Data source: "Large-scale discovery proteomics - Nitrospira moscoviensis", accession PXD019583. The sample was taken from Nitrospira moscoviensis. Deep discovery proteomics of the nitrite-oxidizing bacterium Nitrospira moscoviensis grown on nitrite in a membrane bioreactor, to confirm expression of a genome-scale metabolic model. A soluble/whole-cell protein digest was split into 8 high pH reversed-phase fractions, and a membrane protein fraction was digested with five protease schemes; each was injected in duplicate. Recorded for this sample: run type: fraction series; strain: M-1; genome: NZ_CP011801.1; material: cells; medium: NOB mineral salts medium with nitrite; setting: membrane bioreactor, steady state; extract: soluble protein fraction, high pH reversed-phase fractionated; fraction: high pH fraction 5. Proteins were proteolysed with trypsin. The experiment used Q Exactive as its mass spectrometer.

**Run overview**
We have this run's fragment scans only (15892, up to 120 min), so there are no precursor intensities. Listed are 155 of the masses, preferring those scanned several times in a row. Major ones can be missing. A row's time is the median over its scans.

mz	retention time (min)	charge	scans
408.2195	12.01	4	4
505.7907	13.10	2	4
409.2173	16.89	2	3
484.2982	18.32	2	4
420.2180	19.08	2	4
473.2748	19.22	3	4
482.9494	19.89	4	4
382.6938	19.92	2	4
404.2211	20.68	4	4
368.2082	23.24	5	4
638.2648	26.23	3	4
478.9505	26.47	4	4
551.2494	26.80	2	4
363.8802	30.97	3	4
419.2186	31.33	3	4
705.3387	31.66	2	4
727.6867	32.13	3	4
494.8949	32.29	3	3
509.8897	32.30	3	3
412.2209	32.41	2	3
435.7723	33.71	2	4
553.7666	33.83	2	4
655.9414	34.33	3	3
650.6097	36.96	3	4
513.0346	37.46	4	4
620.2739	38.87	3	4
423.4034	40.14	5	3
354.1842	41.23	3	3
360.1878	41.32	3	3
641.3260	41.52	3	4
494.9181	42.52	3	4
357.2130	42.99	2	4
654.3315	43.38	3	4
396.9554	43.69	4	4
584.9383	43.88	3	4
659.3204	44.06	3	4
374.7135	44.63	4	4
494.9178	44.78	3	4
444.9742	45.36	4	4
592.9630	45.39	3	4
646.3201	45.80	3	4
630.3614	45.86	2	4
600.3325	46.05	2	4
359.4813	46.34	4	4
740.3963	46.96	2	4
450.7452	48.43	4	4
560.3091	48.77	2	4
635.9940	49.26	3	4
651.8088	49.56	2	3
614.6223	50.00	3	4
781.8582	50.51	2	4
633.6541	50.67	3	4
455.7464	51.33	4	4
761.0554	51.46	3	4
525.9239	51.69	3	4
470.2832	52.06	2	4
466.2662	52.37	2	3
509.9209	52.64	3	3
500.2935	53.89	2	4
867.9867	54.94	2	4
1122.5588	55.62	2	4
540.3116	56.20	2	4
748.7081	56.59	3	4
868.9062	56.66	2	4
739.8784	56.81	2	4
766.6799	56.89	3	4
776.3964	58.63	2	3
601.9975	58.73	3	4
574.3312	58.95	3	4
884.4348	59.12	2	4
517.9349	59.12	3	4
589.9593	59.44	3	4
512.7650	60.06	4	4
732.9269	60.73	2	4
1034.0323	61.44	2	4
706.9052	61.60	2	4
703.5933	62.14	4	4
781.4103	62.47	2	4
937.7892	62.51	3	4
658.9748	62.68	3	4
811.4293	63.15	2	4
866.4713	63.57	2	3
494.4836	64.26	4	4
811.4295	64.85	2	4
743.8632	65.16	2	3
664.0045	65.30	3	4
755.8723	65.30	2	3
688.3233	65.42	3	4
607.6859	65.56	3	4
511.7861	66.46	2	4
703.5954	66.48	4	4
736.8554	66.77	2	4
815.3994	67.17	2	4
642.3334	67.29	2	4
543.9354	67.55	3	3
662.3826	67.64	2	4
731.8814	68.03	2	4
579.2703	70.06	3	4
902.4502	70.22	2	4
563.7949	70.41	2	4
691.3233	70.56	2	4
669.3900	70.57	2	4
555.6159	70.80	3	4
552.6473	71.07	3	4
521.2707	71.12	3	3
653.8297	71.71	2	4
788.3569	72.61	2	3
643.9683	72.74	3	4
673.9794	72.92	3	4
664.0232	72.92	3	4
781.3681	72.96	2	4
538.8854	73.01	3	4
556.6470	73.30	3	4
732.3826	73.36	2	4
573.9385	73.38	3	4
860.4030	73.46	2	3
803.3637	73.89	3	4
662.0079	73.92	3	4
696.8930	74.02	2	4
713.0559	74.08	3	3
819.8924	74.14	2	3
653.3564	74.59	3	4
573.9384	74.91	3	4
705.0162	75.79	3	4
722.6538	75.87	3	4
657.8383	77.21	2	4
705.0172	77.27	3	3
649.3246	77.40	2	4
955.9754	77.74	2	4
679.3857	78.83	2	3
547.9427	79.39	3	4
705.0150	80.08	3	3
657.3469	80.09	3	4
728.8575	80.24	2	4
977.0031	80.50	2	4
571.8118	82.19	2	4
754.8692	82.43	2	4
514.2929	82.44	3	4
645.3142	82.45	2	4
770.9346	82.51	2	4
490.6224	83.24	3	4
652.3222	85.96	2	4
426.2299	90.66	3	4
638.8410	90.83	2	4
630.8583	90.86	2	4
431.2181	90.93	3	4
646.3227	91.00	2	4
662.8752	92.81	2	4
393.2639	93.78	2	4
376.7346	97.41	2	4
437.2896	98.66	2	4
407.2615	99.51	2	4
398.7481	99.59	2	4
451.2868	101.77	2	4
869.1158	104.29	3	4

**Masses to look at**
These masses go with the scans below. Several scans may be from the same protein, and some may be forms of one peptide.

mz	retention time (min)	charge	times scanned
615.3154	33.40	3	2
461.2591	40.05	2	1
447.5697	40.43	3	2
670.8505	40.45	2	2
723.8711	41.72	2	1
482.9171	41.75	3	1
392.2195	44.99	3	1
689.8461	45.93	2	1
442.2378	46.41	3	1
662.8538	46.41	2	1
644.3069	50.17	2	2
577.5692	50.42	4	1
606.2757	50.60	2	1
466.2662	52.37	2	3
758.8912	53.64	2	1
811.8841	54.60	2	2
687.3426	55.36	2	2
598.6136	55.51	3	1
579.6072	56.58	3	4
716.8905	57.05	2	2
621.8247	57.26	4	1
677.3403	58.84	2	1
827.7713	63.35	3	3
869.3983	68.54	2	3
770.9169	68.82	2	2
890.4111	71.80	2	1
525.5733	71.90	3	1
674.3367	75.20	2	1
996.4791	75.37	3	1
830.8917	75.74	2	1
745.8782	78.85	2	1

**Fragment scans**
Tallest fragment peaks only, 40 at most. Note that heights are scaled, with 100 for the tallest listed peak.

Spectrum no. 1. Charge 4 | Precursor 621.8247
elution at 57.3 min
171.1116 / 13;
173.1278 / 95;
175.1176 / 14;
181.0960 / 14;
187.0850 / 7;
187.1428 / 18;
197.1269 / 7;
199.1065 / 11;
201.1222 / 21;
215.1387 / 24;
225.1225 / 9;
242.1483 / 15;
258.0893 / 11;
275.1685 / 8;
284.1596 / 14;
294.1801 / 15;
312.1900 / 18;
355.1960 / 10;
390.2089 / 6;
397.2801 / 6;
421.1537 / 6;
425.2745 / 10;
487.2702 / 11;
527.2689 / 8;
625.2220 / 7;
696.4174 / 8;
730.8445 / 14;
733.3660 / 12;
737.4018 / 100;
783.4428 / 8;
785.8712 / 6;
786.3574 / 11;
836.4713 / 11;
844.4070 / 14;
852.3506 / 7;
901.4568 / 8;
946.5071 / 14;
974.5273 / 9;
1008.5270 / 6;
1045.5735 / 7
ID: SITAPTLIVQGDADEHVPLHQSR [0.90]
From: Peptidase S9 prolyl oligopeptidase catalytic domain-containing protein (NITMOv2_1083, A0A0K2G9I1)
Peak annotations: y1 175.1176, y3 390.2089, y4 527.2689, y6 737.4018, y7 836.4713, y8 2+ 487.2702, y13 2+ 730.8445, y15 2+ 844.4070, b2 201.1222, y14-H2O 2+ 785.8712, y14-NH3 2+ 786.3574, b3-H2O 284.1596, b4-H2O 355.1960, a2 173.1278, internal-PT-CO 171.1116, internal-PT-H2O 181.0960, internal-IT-CO 187.1428, internal-VP 197.1269, internal-PT 199.1065, internal-IT 215.1387, internal-PTL-H2O 294.1801, internal-PTL 312.1900, internal-PTLI 425.2745

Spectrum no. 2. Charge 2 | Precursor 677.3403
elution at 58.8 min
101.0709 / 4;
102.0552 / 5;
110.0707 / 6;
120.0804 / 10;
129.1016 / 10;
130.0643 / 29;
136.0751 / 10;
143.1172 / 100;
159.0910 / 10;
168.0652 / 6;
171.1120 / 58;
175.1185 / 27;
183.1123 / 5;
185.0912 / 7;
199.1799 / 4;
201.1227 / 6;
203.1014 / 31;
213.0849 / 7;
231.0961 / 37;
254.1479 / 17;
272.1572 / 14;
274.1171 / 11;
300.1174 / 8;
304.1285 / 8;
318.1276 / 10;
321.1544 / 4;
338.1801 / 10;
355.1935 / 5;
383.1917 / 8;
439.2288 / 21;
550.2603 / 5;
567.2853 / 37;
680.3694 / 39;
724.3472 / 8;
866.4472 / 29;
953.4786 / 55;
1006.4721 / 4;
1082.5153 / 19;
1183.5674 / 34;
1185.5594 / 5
ID: AVTESWLQTYR [0.99]
From: Uncharacterized protein (NITMOv2_2378, A0A0K2GCW5)
Peak annotations: y1 175.1185, y2 338.1801, y3 439.2288, y4 567.2853, y5 680.3694, y6 866.4472, y7 953.4786, y8 1082.5153, y9 1183.5674, b2 171.1120, b3 272.1572, y2-NH3 321.1544, y4-NH3 550.2603, b3-H2O 254.1479, b4-H2O 383.1917, a2 143.1172, internal-VT-H2O 183.1123, internal-VT 201.1227, internal-TE-CO 203.1014, internal-TE-H2O 213.0849, internal-TE 231.0961, internal-SW 274.1171, internal-TES-H2O 300.1174, internal-TES 318.1276, Q immonium 101.0709, E immonium 102.0552, Y immonium 136.0751, W immonium 159.0910

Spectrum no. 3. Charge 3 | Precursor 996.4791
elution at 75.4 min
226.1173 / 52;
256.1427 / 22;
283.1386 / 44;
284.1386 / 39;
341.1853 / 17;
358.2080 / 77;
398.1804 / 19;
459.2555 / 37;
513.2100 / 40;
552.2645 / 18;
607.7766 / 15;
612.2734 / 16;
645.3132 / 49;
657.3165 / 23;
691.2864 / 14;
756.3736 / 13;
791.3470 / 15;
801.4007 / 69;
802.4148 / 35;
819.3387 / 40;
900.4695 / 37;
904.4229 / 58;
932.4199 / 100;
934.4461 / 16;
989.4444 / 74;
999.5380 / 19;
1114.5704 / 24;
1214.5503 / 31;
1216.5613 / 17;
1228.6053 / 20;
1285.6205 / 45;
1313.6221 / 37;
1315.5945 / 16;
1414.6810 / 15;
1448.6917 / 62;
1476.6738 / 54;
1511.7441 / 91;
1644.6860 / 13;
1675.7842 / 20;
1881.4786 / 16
ID: RTESGC(cam)QIGPQVYPWNDVVGVGETPNK [0.99]
From: Uncharacterized protein (NITMOv2_0183, A0A0K2G6Q0)
Peak annotations: y3 358.2080, y4 459.2555, y6 645.3132, y8 801.4007, y9 900.4695, y10 999.5380, y11 1114.5704, y12 1228.6053, y13 1414.6810, y14 1511.7441, y14 2+ 756.3736, b6 691.2864, b7 819.3387, b8 932.4199, b9 989.4444, b11 1214.5503, b11 2+ 607.7766, b12 1313.6221, b12 2+ 657.3165, b13 1476.6738, b24 2+ 1315.5945, y3-NH3 341.1853, a7 791.3470, a8 904.4229, a12 1285.6205, a13 1448.6917, internal-PQ 226.1173, internal-PW-CO 256.1427, internal-GPQ 283.1386, internal-PW 284.1386, internal-PWN 398.1804, internal-PWND 513.2100, internal-PWNDV 612.2734

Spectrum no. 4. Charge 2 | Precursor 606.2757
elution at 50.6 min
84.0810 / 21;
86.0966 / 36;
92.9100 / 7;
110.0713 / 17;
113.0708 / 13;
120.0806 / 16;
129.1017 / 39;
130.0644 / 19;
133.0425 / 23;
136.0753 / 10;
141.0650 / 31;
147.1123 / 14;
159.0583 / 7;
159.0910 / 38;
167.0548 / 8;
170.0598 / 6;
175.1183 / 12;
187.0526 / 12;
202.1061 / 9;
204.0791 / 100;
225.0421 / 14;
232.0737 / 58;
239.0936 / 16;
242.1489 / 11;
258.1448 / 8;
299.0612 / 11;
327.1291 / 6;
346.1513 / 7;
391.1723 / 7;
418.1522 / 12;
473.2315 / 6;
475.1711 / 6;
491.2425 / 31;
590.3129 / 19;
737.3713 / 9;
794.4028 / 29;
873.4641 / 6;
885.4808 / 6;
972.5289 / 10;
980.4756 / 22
ID: C(cam)AWGFVGGTEK [0.99]
From: Uncharacterized protein (NITMOv2_4476, A0A0K2GIT2)
Peak annotations: y1 147.1123, y5 491.2425, y6 590.3129, y7 737.3713, y8 794.4028, y9 980.4756, b2 232.0737, b3 418.1522, b4 475.1711, y1-H2O 129.1017, y2-H2O 258.1448, y5-H2O 473.2315, a1 133.0425, a2 204.0791, internal-WGF 391.1723, K-NH3 immonium 84.0810, F immonium 120.0806, W immonium 159.0910

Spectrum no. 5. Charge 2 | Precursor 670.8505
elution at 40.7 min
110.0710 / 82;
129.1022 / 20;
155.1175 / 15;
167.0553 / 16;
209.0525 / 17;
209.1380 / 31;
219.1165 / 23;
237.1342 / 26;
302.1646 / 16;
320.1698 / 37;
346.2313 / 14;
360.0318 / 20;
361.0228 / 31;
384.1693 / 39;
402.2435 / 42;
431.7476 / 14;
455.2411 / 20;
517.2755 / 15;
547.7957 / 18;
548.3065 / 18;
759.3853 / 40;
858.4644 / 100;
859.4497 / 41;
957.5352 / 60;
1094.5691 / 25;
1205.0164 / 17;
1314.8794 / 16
ID: M(ox)VHVVELDVAGR [0.99]
From: Polyribonucleotide nucleotidyltransferase (pnp, A0A0K2GJQ2)
Peak annotations: y4 402.2435, y5 517.2755, y7 759.3853, y8 858.4644, y9 957.5352, y10 2+ 547.7957, b3 384.1693, b3-CH4SO 320.1698, a2 219.1165, internal-VH-CO 209.1380, internal-VH 237.1342, H immonium 110.0710

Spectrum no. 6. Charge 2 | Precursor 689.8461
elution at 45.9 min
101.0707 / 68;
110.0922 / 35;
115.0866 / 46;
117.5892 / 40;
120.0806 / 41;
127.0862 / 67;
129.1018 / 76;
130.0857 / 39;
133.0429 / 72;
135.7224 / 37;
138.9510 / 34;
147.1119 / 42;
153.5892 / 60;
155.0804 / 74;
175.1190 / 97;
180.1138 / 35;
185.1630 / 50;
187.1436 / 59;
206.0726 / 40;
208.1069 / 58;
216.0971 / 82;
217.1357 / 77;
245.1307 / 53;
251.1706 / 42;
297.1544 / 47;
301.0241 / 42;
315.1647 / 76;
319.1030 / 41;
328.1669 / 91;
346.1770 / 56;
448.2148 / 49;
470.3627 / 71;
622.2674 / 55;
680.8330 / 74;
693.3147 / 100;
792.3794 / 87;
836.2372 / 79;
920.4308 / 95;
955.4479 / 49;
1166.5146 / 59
ID: MLTIQVASSGTDR [0.90]
From: Haemolysin-type calcium binding-related domain-containing protein (NITMOv2_1155, A0A0K2G9D8)
Peak annotations: y1 175.1190, y4 448.2148, y6 622.2674, y7 693.3147, y8 792.3794, y9 920.4308, b2 245.1307, b3 346.1770, b3-H2O 328.1669, a2 217.1357, prec-H2O 2+ 680.8330, Q immonium 101.0707

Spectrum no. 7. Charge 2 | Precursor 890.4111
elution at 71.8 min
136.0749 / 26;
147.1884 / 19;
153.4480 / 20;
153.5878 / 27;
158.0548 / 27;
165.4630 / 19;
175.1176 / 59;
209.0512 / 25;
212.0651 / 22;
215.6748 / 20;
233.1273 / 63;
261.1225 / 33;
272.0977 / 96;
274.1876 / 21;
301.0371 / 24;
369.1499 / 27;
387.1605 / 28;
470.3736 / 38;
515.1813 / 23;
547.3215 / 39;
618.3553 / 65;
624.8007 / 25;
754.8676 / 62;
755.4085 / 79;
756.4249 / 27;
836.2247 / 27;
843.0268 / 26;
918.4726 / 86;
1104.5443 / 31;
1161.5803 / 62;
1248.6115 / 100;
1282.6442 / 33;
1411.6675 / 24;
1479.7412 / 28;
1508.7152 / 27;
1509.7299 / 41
ID: (carb)-NNPYSGWYHAATTVR [0.90]
From: Uncharacterized protein (NITMOv2_4476, A0A0K2GIT2)
Peak annotations: y1 175.1176, y2 274.1876, y5 547.3215, y6 618.3553, y7 755.4085, y8 918.4726, y9 1104.5443, y10 1161.5803, y11 1248.6115, y11 2+ 624.8007, y12 1411.6675, y13 1508.7152, y13 2+ 754.8676, b1 158.0548, b2 272.0977, b3 369.1499, b4-NH3 515.1813, internal-PY-CO 233.1273, internal-PY 261.1225, Y immonium 136.0749, y13 isotope 1509.7299

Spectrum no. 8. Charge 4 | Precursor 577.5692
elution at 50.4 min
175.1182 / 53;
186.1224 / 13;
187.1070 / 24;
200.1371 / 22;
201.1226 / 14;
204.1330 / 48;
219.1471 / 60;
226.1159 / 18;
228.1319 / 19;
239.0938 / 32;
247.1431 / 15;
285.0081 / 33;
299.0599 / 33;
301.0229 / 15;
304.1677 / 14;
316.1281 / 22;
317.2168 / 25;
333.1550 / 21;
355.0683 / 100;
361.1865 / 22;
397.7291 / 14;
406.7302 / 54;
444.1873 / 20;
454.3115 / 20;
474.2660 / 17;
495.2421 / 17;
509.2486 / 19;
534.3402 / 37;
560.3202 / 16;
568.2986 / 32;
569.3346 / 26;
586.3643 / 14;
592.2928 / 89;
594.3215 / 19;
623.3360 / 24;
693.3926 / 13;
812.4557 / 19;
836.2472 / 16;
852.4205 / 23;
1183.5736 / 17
ID: RAIIDKDVVIPPHTEIGYNR via the M+1 peak [0.90]
From: Glucose-1-phosphate adenylyltransferase (glgC1, A0A0K2GD78)
Peak annotations: y1 175.1182, y4 509.2486, y7 852.4205, y8 2+ 495.2421, y10 1183.5736, y10 2+ 592.2928, b4 454.3115, b5 569.3346, b7 812.4557, b7 2+ 406.7302, b4-NH3 2+ 219.1471, b7-H2O 2+ 397.7291

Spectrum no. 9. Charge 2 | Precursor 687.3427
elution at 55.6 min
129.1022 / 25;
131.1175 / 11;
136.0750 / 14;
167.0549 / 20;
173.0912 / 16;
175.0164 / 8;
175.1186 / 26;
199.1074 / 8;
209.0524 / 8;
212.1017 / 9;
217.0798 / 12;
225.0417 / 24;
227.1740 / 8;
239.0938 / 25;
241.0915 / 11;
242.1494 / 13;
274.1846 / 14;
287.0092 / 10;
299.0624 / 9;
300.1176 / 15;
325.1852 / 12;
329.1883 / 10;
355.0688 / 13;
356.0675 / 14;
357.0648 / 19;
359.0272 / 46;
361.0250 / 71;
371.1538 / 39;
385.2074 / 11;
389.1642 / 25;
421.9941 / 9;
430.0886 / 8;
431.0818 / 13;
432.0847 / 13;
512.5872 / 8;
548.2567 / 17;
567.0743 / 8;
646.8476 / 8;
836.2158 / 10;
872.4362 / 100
ID: ATDTIPNIMGGAGR [0.90]
From: Peptidase S9 prolyl oligopeptidase catalytic domain-containing protein (NITMOv2_1083, A0A0K2G9I1)
Peak annotations: y1 175.1186, y6 548.2567, y9 872.4362, b2 173.0912, b4 389.1642, b4-H2O 371.1538, internal-IPN 325.1852

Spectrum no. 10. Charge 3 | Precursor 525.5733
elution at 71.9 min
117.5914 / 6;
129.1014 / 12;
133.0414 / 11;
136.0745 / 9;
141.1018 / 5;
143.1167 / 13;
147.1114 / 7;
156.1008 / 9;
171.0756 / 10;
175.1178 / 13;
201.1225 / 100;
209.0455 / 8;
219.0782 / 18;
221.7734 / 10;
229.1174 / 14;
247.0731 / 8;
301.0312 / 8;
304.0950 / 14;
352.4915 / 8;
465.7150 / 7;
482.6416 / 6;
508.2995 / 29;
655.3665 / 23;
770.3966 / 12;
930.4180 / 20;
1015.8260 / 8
ID: DIDMGLC(cam)DFPHVR [0.99]
From: DUF2203 domain-containing protein (NITMOv2_0818, A0A0K2G8G6)
Peak annotations: y1 175.1178, y4 508.2995, y5 655.3665, y6 770.3966, y7 930.4180, y7 2+ 465.7150, b2 229.1174, a2 201.1225, internal-DM-CO 219.0782, internal-DM 247.0731, internal-DMG 304.0950, C(cam) immonium 133.0414

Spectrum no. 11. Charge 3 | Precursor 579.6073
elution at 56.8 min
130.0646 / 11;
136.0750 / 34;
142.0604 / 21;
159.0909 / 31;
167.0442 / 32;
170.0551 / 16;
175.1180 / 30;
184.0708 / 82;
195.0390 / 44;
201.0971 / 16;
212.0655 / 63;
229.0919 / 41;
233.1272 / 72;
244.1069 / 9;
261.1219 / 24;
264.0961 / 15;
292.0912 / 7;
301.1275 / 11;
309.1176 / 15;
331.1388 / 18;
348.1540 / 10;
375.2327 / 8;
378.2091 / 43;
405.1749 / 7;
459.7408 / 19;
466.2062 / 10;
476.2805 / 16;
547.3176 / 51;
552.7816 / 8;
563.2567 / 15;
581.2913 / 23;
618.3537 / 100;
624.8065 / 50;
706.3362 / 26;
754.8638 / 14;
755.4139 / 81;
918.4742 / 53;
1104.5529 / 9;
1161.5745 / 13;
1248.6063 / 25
Against scan 7, the neutral mass is about 43.01 Da lighter. Shared peaks include scan 7's y6, y7, y8, y9, y10, y11, y11 2+ and y13 2+. Moved by the same mass: that scan's b2 to 229.0919.
ID: NNPYSGWYHAATTVR [0.99]
From: Uncharacterized protein (NITMOv2_4476, A0A0K2GIT2)
Peak annotations: y1 175.1180, y3 375.2327, y4 476.2805, y5 547.3176, y6 618.3537, y7 755.4139, y7 2+ 378.2091, y8 918.4742, y8 2+ 459.7408, y9 1104.5529, y9 2+ 552.7816, y10 1161.5745, y10 2+ 581.2913, y11 1248.6063, y11 2+ 624.8065, y12 2+ 706.3362, y13 2+ 754.8638, b2 229.0919, b2-NH3 212.0655, b3-NH3 309.1176, a2 201.0971, internal-PY-CO 233.1272, internal-GW 244.1069, internal-PY 261.1219, internal-YH 301.1275, internal-SGW 331.1388, internal-PYS 348.1540, internal-PYSG 405.1749, Y immonium 136.0750, W immonium 159.0909

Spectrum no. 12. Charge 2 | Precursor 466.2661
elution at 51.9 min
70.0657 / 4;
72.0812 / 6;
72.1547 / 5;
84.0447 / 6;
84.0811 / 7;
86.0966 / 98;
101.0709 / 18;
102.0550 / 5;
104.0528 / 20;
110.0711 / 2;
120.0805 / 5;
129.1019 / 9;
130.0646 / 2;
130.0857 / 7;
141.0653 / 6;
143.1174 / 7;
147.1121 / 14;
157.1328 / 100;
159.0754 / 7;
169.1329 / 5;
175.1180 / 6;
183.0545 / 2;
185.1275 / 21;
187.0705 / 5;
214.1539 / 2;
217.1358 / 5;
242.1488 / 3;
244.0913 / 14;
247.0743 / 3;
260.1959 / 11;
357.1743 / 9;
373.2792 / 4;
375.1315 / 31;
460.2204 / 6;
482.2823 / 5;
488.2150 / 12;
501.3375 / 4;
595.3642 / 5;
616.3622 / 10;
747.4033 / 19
ID: ALMDQIIK [0.99]
From: Uncharacterized protein (NITMOv2_4476, A0A0K2GIT2)
Peak annotations: y1 147.1121, y2 260.1959, y3 373.2792, y4 501.3375, y5 616.3622, y6 747.4033, b2 185.1275, y1-H2O 129.1019, y1-NH3 130.0857, a2 157.1328, internal-QI-CO 214.1539, internal-QI 242.1488, internal-DQ 244.0913, internal-MD 247.0743, internal-DQI 357.1743, internal-MDQ 375.1315, internal-LMDQ 488.2150, Q-NH3 immonium 84.0447, K-NH3 immonium 84.0811, L/I immonium 86.0966, Q immonium 101.0709, M immonium 104.0528

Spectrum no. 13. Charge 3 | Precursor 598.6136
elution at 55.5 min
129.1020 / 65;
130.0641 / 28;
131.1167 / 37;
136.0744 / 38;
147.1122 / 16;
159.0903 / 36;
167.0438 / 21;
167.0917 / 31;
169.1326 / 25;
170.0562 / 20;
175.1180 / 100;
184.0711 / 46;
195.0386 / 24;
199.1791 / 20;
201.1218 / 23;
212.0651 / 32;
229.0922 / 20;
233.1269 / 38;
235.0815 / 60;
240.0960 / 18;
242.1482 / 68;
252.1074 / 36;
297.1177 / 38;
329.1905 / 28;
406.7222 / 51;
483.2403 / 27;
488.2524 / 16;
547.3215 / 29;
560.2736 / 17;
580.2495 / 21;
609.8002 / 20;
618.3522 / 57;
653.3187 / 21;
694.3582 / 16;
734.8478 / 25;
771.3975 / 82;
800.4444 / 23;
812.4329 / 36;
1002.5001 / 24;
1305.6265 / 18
Against scan 11, this peptide measures about 57.02 Da heavier. Recurring here: that scan's b2, y1, y5 and y6. Moved by the same mass, divided by the ion's charge: scan 11's y7 to 812.4329, y7 2+ to 406.7222, y8 2+ to 488.2524, y10 2+ to 609.8002, y11 to 1305.6265.
ID: NNPYSGWYH(cam)AATTVR [0.90]
From: Uncharacterized protein (NITMOv2_4476, A0A0K2GIT2)
Peak annotations: y1 175.1180, y5 547.3215, y6 618.3522, y7 812.4329, y7 2+ 406.7222, y8 2+ 488.2524, y10 2+ 609.8002, y11 1305.6265, y11 2+ 653.3187, y12 2+ 734.8478, b2 229.0922, b2-NH3 212.0651, Y immonium 136.0744, W immonium 159.0903

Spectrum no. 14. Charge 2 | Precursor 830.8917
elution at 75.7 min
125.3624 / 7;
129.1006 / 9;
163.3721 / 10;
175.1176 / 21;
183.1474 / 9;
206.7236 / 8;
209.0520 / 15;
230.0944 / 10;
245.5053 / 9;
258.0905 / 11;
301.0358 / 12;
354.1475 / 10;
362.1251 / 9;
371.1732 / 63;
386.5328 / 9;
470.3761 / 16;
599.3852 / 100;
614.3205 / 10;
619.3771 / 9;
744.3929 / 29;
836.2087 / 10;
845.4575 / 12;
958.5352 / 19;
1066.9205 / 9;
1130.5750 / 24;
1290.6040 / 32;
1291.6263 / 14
ID: C(cam)PIC(cam)GDIMDPTILR [0.99]
From: Uncharacterized protein (NITMOv2_4040, A0A0K2GHV4)
Peak annotations: y1 175.1176, y5 599.3852, y7 845.4575, y8 958.5352, y10 1130.5750, y11 1290.6040, b2 258.0905, b3 371.1732, a2 230.0944

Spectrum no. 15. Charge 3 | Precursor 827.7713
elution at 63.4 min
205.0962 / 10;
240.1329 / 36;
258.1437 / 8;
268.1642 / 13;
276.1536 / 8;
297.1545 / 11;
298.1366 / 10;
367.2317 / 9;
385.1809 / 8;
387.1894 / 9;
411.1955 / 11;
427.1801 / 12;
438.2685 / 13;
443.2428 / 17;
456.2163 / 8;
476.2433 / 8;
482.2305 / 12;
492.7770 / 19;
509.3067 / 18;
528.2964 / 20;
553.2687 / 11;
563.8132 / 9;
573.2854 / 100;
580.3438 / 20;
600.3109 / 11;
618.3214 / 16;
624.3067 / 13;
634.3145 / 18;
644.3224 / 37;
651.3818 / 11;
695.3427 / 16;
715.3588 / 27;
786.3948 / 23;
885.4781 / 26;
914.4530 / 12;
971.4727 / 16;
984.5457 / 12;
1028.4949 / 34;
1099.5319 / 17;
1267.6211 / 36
ID: unidentified

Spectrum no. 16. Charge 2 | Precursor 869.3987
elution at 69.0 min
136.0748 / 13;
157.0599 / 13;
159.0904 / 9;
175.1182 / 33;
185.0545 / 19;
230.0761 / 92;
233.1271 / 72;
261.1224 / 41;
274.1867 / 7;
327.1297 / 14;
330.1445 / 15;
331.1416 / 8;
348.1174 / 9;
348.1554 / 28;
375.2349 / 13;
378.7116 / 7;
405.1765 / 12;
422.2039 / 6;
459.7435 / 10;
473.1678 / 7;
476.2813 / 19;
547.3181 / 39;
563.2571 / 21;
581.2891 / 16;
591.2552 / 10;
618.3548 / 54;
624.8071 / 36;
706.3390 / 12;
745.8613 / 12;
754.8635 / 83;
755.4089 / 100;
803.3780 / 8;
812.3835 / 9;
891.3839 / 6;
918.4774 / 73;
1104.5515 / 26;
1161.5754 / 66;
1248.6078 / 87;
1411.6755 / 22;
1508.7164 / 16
Compared with scan 11, this peptide measures about 0.98 Da heavier. Recurring here: scan 11's y8 2+, y9, y10, y10 2+, y11, y11 2+, y12 2+ and y13 2+. Moved by the same mass: that scan's b2 to 230.0761.
ID: NN(deam)PYSGWYHAATTVR [0.90]; else N(deam)NPYSGWYHAATTVR [0.10]
From: Uncharacterized protein (NITMOv2_4476, A0A0K2GIT2)
Peak annotations for the first candidate: y1 175.1182, y2 274.1867, y3 375.2349, y4 476.2813, y5 547.3181, y6 618.3548, y7 755.4089, y8 918.4774, y8 2+ 459.7435, y9 1104.5515, y10 1161.5754, y10 2+ 581.2891, y11 1248.6078, y11 2+ 624.8071, y12 1411.6755, y12 2+ 706.3390, y13 1508.7164, y13 2+ 754.8635, y14 2+ 812.3835, b2 230.0761, b3 327.1297, y13-H2O 2+ 745.8613, y14-H2O 2+ 803.3780, b4-NH3 473.1678, internal-PY-CO 233.1271, internal-PY 261.1224, internal-PYS-H2O 330.1445, internal-SGW 331.1416, internal-PYS 348.1554, internal-PYSG 405.1765, internal-PYSGW 591.2552, Y immonium 136.0748, W immonium 159.0904

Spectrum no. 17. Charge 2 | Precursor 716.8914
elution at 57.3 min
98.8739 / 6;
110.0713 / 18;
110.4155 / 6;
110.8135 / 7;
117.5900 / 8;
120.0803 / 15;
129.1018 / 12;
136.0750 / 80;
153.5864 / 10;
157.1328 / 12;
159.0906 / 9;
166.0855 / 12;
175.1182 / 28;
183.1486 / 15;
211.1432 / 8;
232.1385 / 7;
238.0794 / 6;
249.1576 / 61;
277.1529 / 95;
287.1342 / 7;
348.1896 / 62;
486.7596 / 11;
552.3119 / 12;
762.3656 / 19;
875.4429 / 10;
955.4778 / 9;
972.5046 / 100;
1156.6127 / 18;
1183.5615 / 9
ID: YIALPLGTTQAER [0.99]
From: Uncharacterized protein (NITMOv2_1725, A0A0K2GB22)
Peak annotations: y1 175.1182, y7 762.3656, y8 875.4429, y9 972.5046, y9 2+ 486.7596, y11 1156.6127, b2 277.1529, b3 348.1896, y2-NH3 287.1342, y9-NH3 955.4778, a2 249.1576, internal-LP-CO 183.1486, internal-LP 211.1432, Y immonium 136.0750

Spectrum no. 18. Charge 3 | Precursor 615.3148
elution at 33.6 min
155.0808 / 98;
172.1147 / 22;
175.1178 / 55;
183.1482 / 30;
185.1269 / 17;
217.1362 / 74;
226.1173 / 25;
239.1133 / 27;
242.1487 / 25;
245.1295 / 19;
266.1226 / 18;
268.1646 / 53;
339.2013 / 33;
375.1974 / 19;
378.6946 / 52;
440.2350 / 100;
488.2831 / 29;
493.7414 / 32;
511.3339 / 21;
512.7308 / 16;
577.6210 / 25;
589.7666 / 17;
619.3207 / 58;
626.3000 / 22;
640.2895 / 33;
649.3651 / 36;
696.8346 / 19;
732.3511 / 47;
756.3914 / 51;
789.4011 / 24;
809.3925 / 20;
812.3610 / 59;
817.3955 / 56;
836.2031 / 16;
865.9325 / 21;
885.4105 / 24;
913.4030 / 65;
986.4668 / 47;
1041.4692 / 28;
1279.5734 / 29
ID: LPGLAITHQTGEADHQR [0.99]
From: UDP-N-acetylglucosamine--N-acetylmuramyl-(pentapeptide) pyrophosphoryl-undecaprenol N-acetylglucosamine transferase (murG, A0A0K2G7X5)
Peak annotations: y1 175.1178, y3 440.2350, y5 626.3000, y7 812.3610, y8 913.4030, y9 1041.4692, y10 2+ 589.7666, y11 1279.5734, y11 2+ 640.2895, y12 2+ 696.8346, y13 2+ 732.3511, y15 2+ 817.3955, y16 2+ 865.9325, y16 3+ 577.6210, b3 268.1646, a2 183.1482, internal-PG 155.0808, internal-LA 185.1269, internal-TH 239.1133, internal-GLA 242.1487, internal-HQ 266.1226, internal-PGLA 339.2013

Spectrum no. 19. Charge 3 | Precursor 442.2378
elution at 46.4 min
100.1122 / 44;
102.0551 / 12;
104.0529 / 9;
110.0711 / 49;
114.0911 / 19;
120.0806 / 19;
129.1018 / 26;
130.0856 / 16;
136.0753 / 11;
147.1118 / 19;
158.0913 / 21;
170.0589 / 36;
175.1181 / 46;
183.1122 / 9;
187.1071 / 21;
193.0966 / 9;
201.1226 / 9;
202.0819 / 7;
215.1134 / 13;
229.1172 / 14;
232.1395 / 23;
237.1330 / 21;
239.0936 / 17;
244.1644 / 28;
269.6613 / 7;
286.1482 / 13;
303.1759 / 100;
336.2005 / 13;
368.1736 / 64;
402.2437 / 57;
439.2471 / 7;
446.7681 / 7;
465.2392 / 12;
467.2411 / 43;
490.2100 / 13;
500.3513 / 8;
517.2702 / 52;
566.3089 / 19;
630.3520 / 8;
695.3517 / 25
Against scan 5, this peptide measures about 15.99 Da lighter. Recurring here: that scan's y4 and y5. Shifted by that mass: that scan's b3 to 368.1736.
ID: MVHVVELDVAGR [0.99]
From: Polyribonucleotide nucleotidyltransferase (pnp, A0A0K2GJQ2)
Peak annotations: y1 175.1181, y2 232.1395, y3 303.1759, y4 402.2437, y5 517.2702, y6 630.3520, b3 368.1736, b4 467.2411, b5 566.3089, b6 695.3517, y1-NH3 158.0913, y2-NH3 215.1134, y3-NH3 286.1482, a4 439.2471, internal-VE-CO 201.1226, internal-VE 229.1172, internal-VH 237.1330, internal-VHV 336.2005, E immonium 102.0551, M immonium 104.0529, H immonium 110.0711

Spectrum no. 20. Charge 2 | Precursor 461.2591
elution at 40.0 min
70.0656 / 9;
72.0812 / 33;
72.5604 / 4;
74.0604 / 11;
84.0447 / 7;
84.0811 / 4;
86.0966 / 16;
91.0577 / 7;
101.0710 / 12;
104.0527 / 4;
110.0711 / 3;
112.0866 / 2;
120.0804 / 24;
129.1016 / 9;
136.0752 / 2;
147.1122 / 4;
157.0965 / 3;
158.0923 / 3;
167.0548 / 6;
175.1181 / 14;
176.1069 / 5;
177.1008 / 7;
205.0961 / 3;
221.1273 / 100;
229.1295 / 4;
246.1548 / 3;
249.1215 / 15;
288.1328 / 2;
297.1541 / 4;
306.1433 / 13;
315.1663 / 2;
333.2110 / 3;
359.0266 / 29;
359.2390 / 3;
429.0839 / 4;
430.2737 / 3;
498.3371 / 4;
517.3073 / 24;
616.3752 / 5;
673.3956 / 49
ID: TFGVSAIAR [0.99]
From: Uncharacterized protein (NITMOv2_1725, A0A0K2GB22)
Peak annotations: y1 175.1181, y2 246.1548, y3 359.2390, y4 430.2737, y5 517.3073, y6 616.3752, y7 673.3956, b2 249.1215, b3 306.1433, y1-NH3 158.0923, y2-NH3 229.1295, b3-H2O 288.1328, a1 74.0604, a2 221.1273, internal-GV-CO 129.1016, internal-GV 157.0965, internal-FG-CO 177.1008, internal-FG 205.0961, internal-GVSA 315.1663, V immonium 72.0812, L/I immonium 86.0966, R-NH3 immonium 112.0866, F immonium 120.0804

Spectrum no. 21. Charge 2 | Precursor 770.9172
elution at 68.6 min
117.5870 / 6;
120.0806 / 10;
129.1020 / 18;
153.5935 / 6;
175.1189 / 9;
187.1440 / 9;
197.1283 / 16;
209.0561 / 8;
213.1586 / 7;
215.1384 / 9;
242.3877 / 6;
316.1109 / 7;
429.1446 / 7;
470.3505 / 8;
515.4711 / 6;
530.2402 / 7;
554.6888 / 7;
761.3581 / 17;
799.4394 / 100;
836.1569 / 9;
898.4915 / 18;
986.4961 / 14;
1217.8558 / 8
ID: ITAEDLVPATLNQR [0.90]
From: Trypsin-like serine peptidase, S1C (NITMOv2_0373, A0A0K2G7G1)
Peak annotations: y1 175.1189, y7 799.4394, b2 215.1384, b5 530.2402, b2-H2O 197.1283, a2 187.1440, internal-LV 213.1586

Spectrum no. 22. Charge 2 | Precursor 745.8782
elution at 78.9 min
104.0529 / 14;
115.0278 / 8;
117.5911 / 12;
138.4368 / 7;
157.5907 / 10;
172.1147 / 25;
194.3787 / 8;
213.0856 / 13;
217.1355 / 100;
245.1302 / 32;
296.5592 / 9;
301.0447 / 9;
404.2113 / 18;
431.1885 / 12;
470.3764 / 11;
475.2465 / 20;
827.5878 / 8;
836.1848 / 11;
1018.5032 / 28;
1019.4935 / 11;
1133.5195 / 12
ID: MIIDPDFALAGAEK [0.90]
From: Uncharacterized protein (NITMOv2_1725, A0A0K2GB22)
Peak annotations: y4 404.2113, y5 475.2465, y10 1018.5032, b2 245.1302, a2 217.1355, internal-DP 213.0856, M immonium 104.0529

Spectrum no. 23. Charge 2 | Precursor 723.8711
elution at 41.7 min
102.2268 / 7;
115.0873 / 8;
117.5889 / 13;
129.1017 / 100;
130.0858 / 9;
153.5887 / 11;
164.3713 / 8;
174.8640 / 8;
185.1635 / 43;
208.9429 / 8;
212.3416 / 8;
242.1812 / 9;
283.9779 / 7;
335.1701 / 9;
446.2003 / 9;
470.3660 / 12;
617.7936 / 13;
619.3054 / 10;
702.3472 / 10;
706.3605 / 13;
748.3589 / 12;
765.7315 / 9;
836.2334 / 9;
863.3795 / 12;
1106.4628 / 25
ID: VIKGWDEGVQGMK [0.90]
From: Peptidyl-prolyl cis-trans isomerase (fbp, A0A0K2G7T4)
Peak annotations: y3 335.1701, y7 748.3589, y8 863.3795, y11 2+ 617.7936, y1-H2O 129.1017, y1-NH3 130.0858, y4-NH3 446.2003, a2 185.1635

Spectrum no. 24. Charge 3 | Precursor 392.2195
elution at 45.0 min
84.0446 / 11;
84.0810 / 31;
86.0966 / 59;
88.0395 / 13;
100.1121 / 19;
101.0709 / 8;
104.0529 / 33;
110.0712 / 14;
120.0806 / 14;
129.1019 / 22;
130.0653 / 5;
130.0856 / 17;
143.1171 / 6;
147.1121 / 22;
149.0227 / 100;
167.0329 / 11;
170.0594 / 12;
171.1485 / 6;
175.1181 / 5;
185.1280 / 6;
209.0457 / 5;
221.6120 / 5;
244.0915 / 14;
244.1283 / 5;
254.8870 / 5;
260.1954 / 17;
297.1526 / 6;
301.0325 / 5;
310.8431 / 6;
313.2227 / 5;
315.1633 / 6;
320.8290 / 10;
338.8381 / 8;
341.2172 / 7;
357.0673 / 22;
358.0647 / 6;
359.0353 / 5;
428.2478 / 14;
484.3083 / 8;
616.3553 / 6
Relative to scan 12, this peptide measures about 243.12 Da heavier. The peaks in common include scan 12's y1 and y2. Moved by the same mass: scan 12's b2 to 428.2478 (b4 here).
ID: DKALMDQIIK [0.99]
From: Uncharacterized protein (NITMOv2_4476, A0A0K2GIT2)
Peak annotations: y1 147.1121, y2 260.1954, b2 244.1283, b3 315.1633, b4 428.2478, y1-H2O 129.1019, y1-NH3 130.0856, y4-NH3 484.3083, b3-H2O 297.1526, a1 88.0395, internal-KAL 313.2227, Q-NH3 immonium 84.0446, K-NH3 immonium 84.0810, L/I immonium 86.0966, Q immonium 101.0709, M immonium 104.0529

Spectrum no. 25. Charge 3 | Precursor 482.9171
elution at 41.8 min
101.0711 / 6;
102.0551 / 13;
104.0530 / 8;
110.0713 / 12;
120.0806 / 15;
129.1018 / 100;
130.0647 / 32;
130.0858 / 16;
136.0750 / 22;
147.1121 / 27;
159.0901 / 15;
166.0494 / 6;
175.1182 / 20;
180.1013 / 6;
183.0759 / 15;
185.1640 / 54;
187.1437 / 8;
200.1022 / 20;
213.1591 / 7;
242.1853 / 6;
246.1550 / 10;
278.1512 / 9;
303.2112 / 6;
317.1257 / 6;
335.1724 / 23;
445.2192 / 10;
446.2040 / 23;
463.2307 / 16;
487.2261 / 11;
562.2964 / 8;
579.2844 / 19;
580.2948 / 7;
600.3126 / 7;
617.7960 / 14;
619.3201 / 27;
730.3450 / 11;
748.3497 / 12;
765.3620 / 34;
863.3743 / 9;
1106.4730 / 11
ID: VIKGWDEGVQGMK [0.99]
From: Peptidyl-prolyl cis-trans isomerase (fbp, A0A0K2G7T4)
Peak annotations: y1 147.1121, y2 278.1512, y3 335.1724, y4 463.2307, y5 562.2964, y6 619.3201, y11 2+ 617.7960, b2 213.1591, y1-H2O 129.1018, y1-NH3 130.0858, y4-H2O 445.2192, y4-NH3 446.2040, y7-H2O 730.3450, a2 185.1640, internal-QGM 317.1257, internal-KGWD 487.2261, Q immonium 101.0711, E immonium 102.0551, M immonium 104.0530, W immonium 159.0901

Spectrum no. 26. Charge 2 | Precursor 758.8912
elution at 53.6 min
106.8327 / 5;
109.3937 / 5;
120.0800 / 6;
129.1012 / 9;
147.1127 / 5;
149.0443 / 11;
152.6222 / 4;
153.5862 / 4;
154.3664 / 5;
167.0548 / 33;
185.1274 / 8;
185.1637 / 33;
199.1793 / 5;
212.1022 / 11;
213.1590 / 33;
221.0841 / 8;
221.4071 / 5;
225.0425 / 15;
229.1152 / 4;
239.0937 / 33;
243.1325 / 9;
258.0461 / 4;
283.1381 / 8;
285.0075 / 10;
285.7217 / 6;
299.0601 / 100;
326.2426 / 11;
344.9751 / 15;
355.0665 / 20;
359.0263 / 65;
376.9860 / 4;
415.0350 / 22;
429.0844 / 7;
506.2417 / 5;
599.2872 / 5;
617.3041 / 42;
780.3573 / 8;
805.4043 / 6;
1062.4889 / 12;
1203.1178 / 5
ID: VILEPNAYPGMANK [0.90]
From: UDP-N-acetylglucosamine--N-acetylmuramyl-(pentapeptide) pyrophosphoryl-undecaprenol N-acetylglucosamine transferase (murG, A0A0K2G7X5)
Peak annotations: y1 147.1127, y6 617.3041, y7 780.3573, y10 1062.4889, b2 213.1590, b3 326.2426, y1-H2O 129.1012, a2 185.1637, internal-PNA 283.1381

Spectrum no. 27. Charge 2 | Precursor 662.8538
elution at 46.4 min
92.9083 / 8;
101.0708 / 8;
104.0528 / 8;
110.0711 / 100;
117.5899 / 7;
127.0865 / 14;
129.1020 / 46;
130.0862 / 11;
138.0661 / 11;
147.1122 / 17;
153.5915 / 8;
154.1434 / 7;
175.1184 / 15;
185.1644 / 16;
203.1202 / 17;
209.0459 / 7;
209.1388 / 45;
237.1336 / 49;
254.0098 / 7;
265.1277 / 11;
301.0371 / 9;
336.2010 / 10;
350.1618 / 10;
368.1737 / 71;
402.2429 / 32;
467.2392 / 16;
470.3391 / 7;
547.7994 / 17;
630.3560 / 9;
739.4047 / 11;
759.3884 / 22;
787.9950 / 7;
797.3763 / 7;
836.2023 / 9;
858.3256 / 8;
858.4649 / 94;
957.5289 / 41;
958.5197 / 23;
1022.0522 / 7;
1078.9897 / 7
The same neutral mass as scan 19, at another charge and at about the same time. Recurring here: scan 19's b3, b4, y1, y4 and y6.
ID: MVHVVELDVAGR [0.99]
From: Polyribonucleotide nucleotidyltransferase (pnp, A0A0K2GJQ2)
Peak annotations: y1 175.1184, y4 402.2429, y6 630.3560, y7 759.3884, y8 858.4649, y9 957.5289, y10 2+ 547.7994, b3 368.1737, b4 467.2392, b3-H2O 350.1618, a2 203.1202, internal-VH-CO 209.1388, internal-VH 237.1336, internal-VHV 336.2010, M immonium 104.0528, H immonium 110.0711

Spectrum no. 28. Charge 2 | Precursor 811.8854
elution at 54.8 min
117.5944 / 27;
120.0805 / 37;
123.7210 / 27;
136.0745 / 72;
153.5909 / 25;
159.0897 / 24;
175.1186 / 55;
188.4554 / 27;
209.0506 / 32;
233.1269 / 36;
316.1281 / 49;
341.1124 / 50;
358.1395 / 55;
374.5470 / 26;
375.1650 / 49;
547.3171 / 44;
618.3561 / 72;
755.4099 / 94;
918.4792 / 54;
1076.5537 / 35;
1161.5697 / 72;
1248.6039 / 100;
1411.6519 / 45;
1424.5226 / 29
Compared with scan 11, this peptide measures about 114.04 Da lighter. Recurring here: scan 11's y1, y5, y6, y7, y8, y10 and y11.
ID: NPYSGWYHAATTVR [0.99]
From: Uncharacterized protein (NITMOv2_4476, A0A0K2GIT2)
Peak annotations: y1 175.1186, y5 547.3171, y6 618.3561, y7 755.4099, y8 918.4792, y10 1161.5697, y11 1248.6039, y12 1411.6519, b3 375.1650, b3-NH3 358.1395, Y immonium 136.0745, W immonium 159.0897

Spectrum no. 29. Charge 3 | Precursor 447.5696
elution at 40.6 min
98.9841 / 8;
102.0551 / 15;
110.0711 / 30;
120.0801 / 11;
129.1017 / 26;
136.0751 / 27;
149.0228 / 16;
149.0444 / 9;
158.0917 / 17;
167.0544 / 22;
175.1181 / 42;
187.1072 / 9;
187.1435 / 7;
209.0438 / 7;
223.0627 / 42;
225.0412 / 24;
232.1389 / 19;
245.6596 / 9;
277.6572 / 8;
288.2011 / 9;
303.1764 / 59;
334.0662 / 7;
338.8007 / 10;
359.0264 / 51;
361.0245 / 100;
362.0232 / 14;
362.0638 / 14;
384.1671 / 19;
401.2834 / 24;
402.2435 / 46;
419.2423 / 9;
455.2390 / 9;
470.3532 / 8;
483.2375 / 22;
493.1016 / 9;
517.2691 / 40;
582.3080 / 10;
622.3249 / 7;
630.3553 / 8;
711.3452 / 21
Same neutral mass as scan 5, in a different charge state and at about the same time. Recurring here: that scan's b3, y4 and y5.
ID: M(ox)VHVVELDVAGR [0.99]
From: Polyribonucleotide nucleotidyltransferase (pnp, A0A0K2GJQ2)
Peak annotations: y1 175.1181, y2 232.1389, y3 303.1764, y4 402.2435, y5 517.2691, y6 630.3553, b3 384.1671, b4 483.2375, b5 582.3080, b6 711.3452, y1-NH3 158.0917, a4 455.2390, E immonium 102.0551, H immonium 110.0711

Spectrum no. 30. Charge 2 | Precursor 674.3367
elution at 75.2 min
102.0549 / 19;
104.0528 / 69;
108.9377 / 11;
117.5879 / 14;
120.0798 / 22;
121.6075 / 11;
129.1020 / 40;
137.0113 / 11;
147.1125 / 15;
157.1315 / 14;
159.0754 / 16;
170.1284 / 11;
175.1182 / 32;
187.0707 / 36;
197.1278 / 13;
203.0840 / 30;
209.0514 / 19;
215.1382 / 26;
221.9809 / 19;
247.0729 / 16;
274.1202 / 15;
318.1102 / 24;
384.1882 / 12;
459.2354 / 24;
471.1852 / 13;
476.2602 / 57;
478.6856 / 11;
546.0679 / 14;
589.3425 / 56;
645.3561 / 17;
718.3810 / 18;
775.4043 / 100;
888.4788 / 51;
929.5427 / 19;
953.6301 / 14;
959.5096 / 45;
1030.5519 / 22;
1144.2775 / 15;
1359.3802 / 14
ID: GEMAALGEIPFGR [0.99]
From: Putative Amylo-alpha-1,6-glucosidase (NITMOv2_2514, A0A0K2GEB6)
Peak annotations: y1 175.1182, y4 476.2602, y5 589.3425, y6 718.3810, y7 775.4043, y8 888.4788, y10 1030.5519, b2 187.0707, b3 318.1102, y4-NH3 459.2354, a2 159.0754, internal-MA 203.0840, internal-MAA 274.1202, E immonium 102.0549, M immonium 104.0528, F immonium 120.0798

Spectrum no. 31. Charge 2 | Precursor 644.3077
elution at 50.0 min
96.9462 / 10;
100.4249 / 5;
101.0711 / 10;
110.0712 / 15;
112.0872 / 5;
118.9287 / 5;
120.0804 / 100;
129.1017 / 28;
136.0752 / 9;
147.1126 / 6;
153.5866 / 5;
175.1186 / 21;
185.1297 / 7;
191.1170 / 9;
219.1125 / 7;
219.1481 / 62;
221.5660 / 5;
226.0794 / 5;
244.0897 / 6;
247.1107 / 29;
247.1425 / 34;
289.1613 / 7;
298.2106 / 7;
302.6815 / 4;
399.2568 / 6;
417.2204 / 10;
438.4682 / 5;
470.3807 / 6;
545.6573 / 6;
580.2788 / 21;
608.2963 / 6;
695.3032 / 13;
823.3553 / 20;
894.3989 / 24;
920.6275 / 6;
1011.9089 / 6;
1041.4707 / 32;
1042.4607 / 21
ID: FVFAQDYQGGR [0.99]
From: Glucose-1-phosphate adenylyltransferase (glgC1, A0A0K2GD78)
Peak annotations: y1 175.1186, y3 289.1613, y4 417.2204, y5 580.2788, y6 695.3032, y7 823.3553, y8 894.3989, y9 1041.4707, b2 247.1425, a2 219.1481, internal-FA-CO 191.1170, internal-FA 219.1125, internal-QD 244.0897, Q immonium 101.0711, R-NH3 immonium 112.0872, F immonium 120.0804, Y immonium 136.0752

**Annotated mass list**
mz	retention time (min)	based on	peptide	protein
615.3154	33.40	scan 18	LPGLAITHQTGEADHQR	murG
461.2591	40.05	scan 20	TFGVSAIAR	Uncharacterized protein (A0A0K2GB22)
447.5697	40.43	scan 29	M(ox)VHVVELDVAGR	pnp
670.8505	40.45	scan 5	M(ox)VHVVELDVAGR	pnp
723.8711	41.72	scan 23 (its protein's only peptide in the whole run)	VIKGWDEGVQGMK	fbp (rests on one peptide)
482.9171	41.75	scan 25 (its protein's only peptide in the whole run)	VIKGWDEGVQGMK	fbp (rests on one peptide)
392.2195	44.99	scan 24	DKALMDQIIK	Uncharacterized protein (A0A0K2GIT2)
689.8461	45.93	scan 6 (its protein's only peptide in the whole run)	MLTIQVASSGTDR	Haemolysin-type calcium binding-related domain-containing protein (A0A0K2G9D8) (rests on one peptide)
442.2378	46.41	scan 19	MVHVVELDVAGR	pnp
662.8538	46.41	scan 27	MVHVVELDVAGR	pnp
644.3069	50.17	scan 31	FVFAQDYQGGR	glgC1
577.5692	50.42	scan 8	RAIIDKDVVIPPHTEIGYNR via the M+1 peak	glgC1
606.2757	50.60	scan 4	C(cam)AWGFVGGTEK	Uncharacterized protein (A0A0K2GIT2)
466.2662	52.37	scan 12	ALMDQIIK	Uncharacterized protein (A0A0K2GIT2)
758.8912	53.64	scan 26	VILEPNAYPGMANK	murG
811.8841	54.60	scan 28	NPYSGWYHAATTVR	Uncharacterized protein (A0A0K2GIT2)
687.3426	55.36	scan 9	ATDTIPNIMGGAGR	Peptidase S9 prolyl oligopeptidase catalytic domain-containing protein (A0A0K2G9I1)
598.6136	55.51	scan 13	NNPYSGWYH(cam)AATTVR	Uncharacterized protein (A0A0K2GIT2)
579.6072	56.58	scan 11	NNPYSGWYHAATTVR	Uncharacterized protein (A0A0K2GIT2)
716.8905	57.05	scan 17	YIALPLGTTQAER	Uncharacterized protein (A0A0K2GB22)
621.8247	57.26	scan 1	SITAPTLIVQGDADEHVPLHQSR	Peptidase S9 prolyl oligopeptidase catalytic domain-containing protein (A0A0K2G9I1)
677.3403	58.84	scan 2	AVTESWLQTYR	Uncharacterized protein (A0A0K2GCW5)
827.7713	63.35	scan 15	no label	-
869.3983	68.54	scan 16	NN(deam)PYSGWYHAATTVR (site uncertain)	Uncharacterized protein (A0A0K2GIT2)
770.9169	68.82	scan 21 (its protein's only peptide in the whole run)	ITAEDLVPATLNQR	Trypsin-like serine peptidase, S1C (A0A0K2G7G1) (rests on one peptide)
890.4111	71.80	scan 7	(carb)-NNPYSGWYHAATTVR	Uncharacterized protein (A0A0K2GIT2)
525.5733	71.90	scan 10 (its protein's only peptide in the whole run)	DIDMGLC(cam)DFPHVR	DUF2203 domain-containing protein (A0A0K2G8G6) (rests on one peptide)
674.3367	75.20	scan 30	GEMAALGEIPFGR	Putative Amylo-alpha-1,6-glucosidase (A0A0K2GEB6)
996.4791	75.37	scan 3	RTESGC(cam)QIGPQVYPWNDVVGVGETPNK	Uncharacterized protein (A0A0K2G6Q0)
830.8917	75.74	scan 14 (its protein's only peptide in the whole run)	C(cam)PIC(cam)GDIMDPTILR	Uncharacterized protein (A0A0K2GHV4) (rests on one peptide)
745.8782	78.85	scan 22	MIIDPDFALAGAEK	Uncharacterized protein (A0A0K2GB22)

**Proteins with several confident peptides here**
- Scans 1 and 9: 2 peptides of Peptidase S9 prolyl oligopeptidase catalytic domain-containing protein (NITMOv2_1083, A0A0K2G9I1). These scans cover residues 153-166 and 188-210 of its 254 residues.
- Scans 4, 7, 11, 12, 13, 16, 24 and 28: 5 peptides of Uncharacterized protein (NITMOv2_4476, A0A0K2GIT2). These scans cover residues 106-131 and 136-145 of its 169 residues.
- Scans 8 and 31: 2 peptides of Glucose-1-phosphate adenylyltransferase (glgC1, A0A0K2GD78). These scans cover residues 296-306 and 362-381 of its 412 residues.
- Scans 17, 20 and 22: 3 peptides of Uncharacterized protein (NITMOv2_1725, A0A0K2GB22). These scans cover residues 1-14, 444-456 and 651-659 of its 851 residues.
- Scans 18 and 26: 2 peptides of UDP-N-acetylglucosamine--N-acetylmuramyl-(pentapeptide) pyrophosphoryl-undecaprenol N-acetylglucosamine transferase (murG, A0A0K2G7X5). These scans cover residues 119-132 and 214-230 of its 375 residues.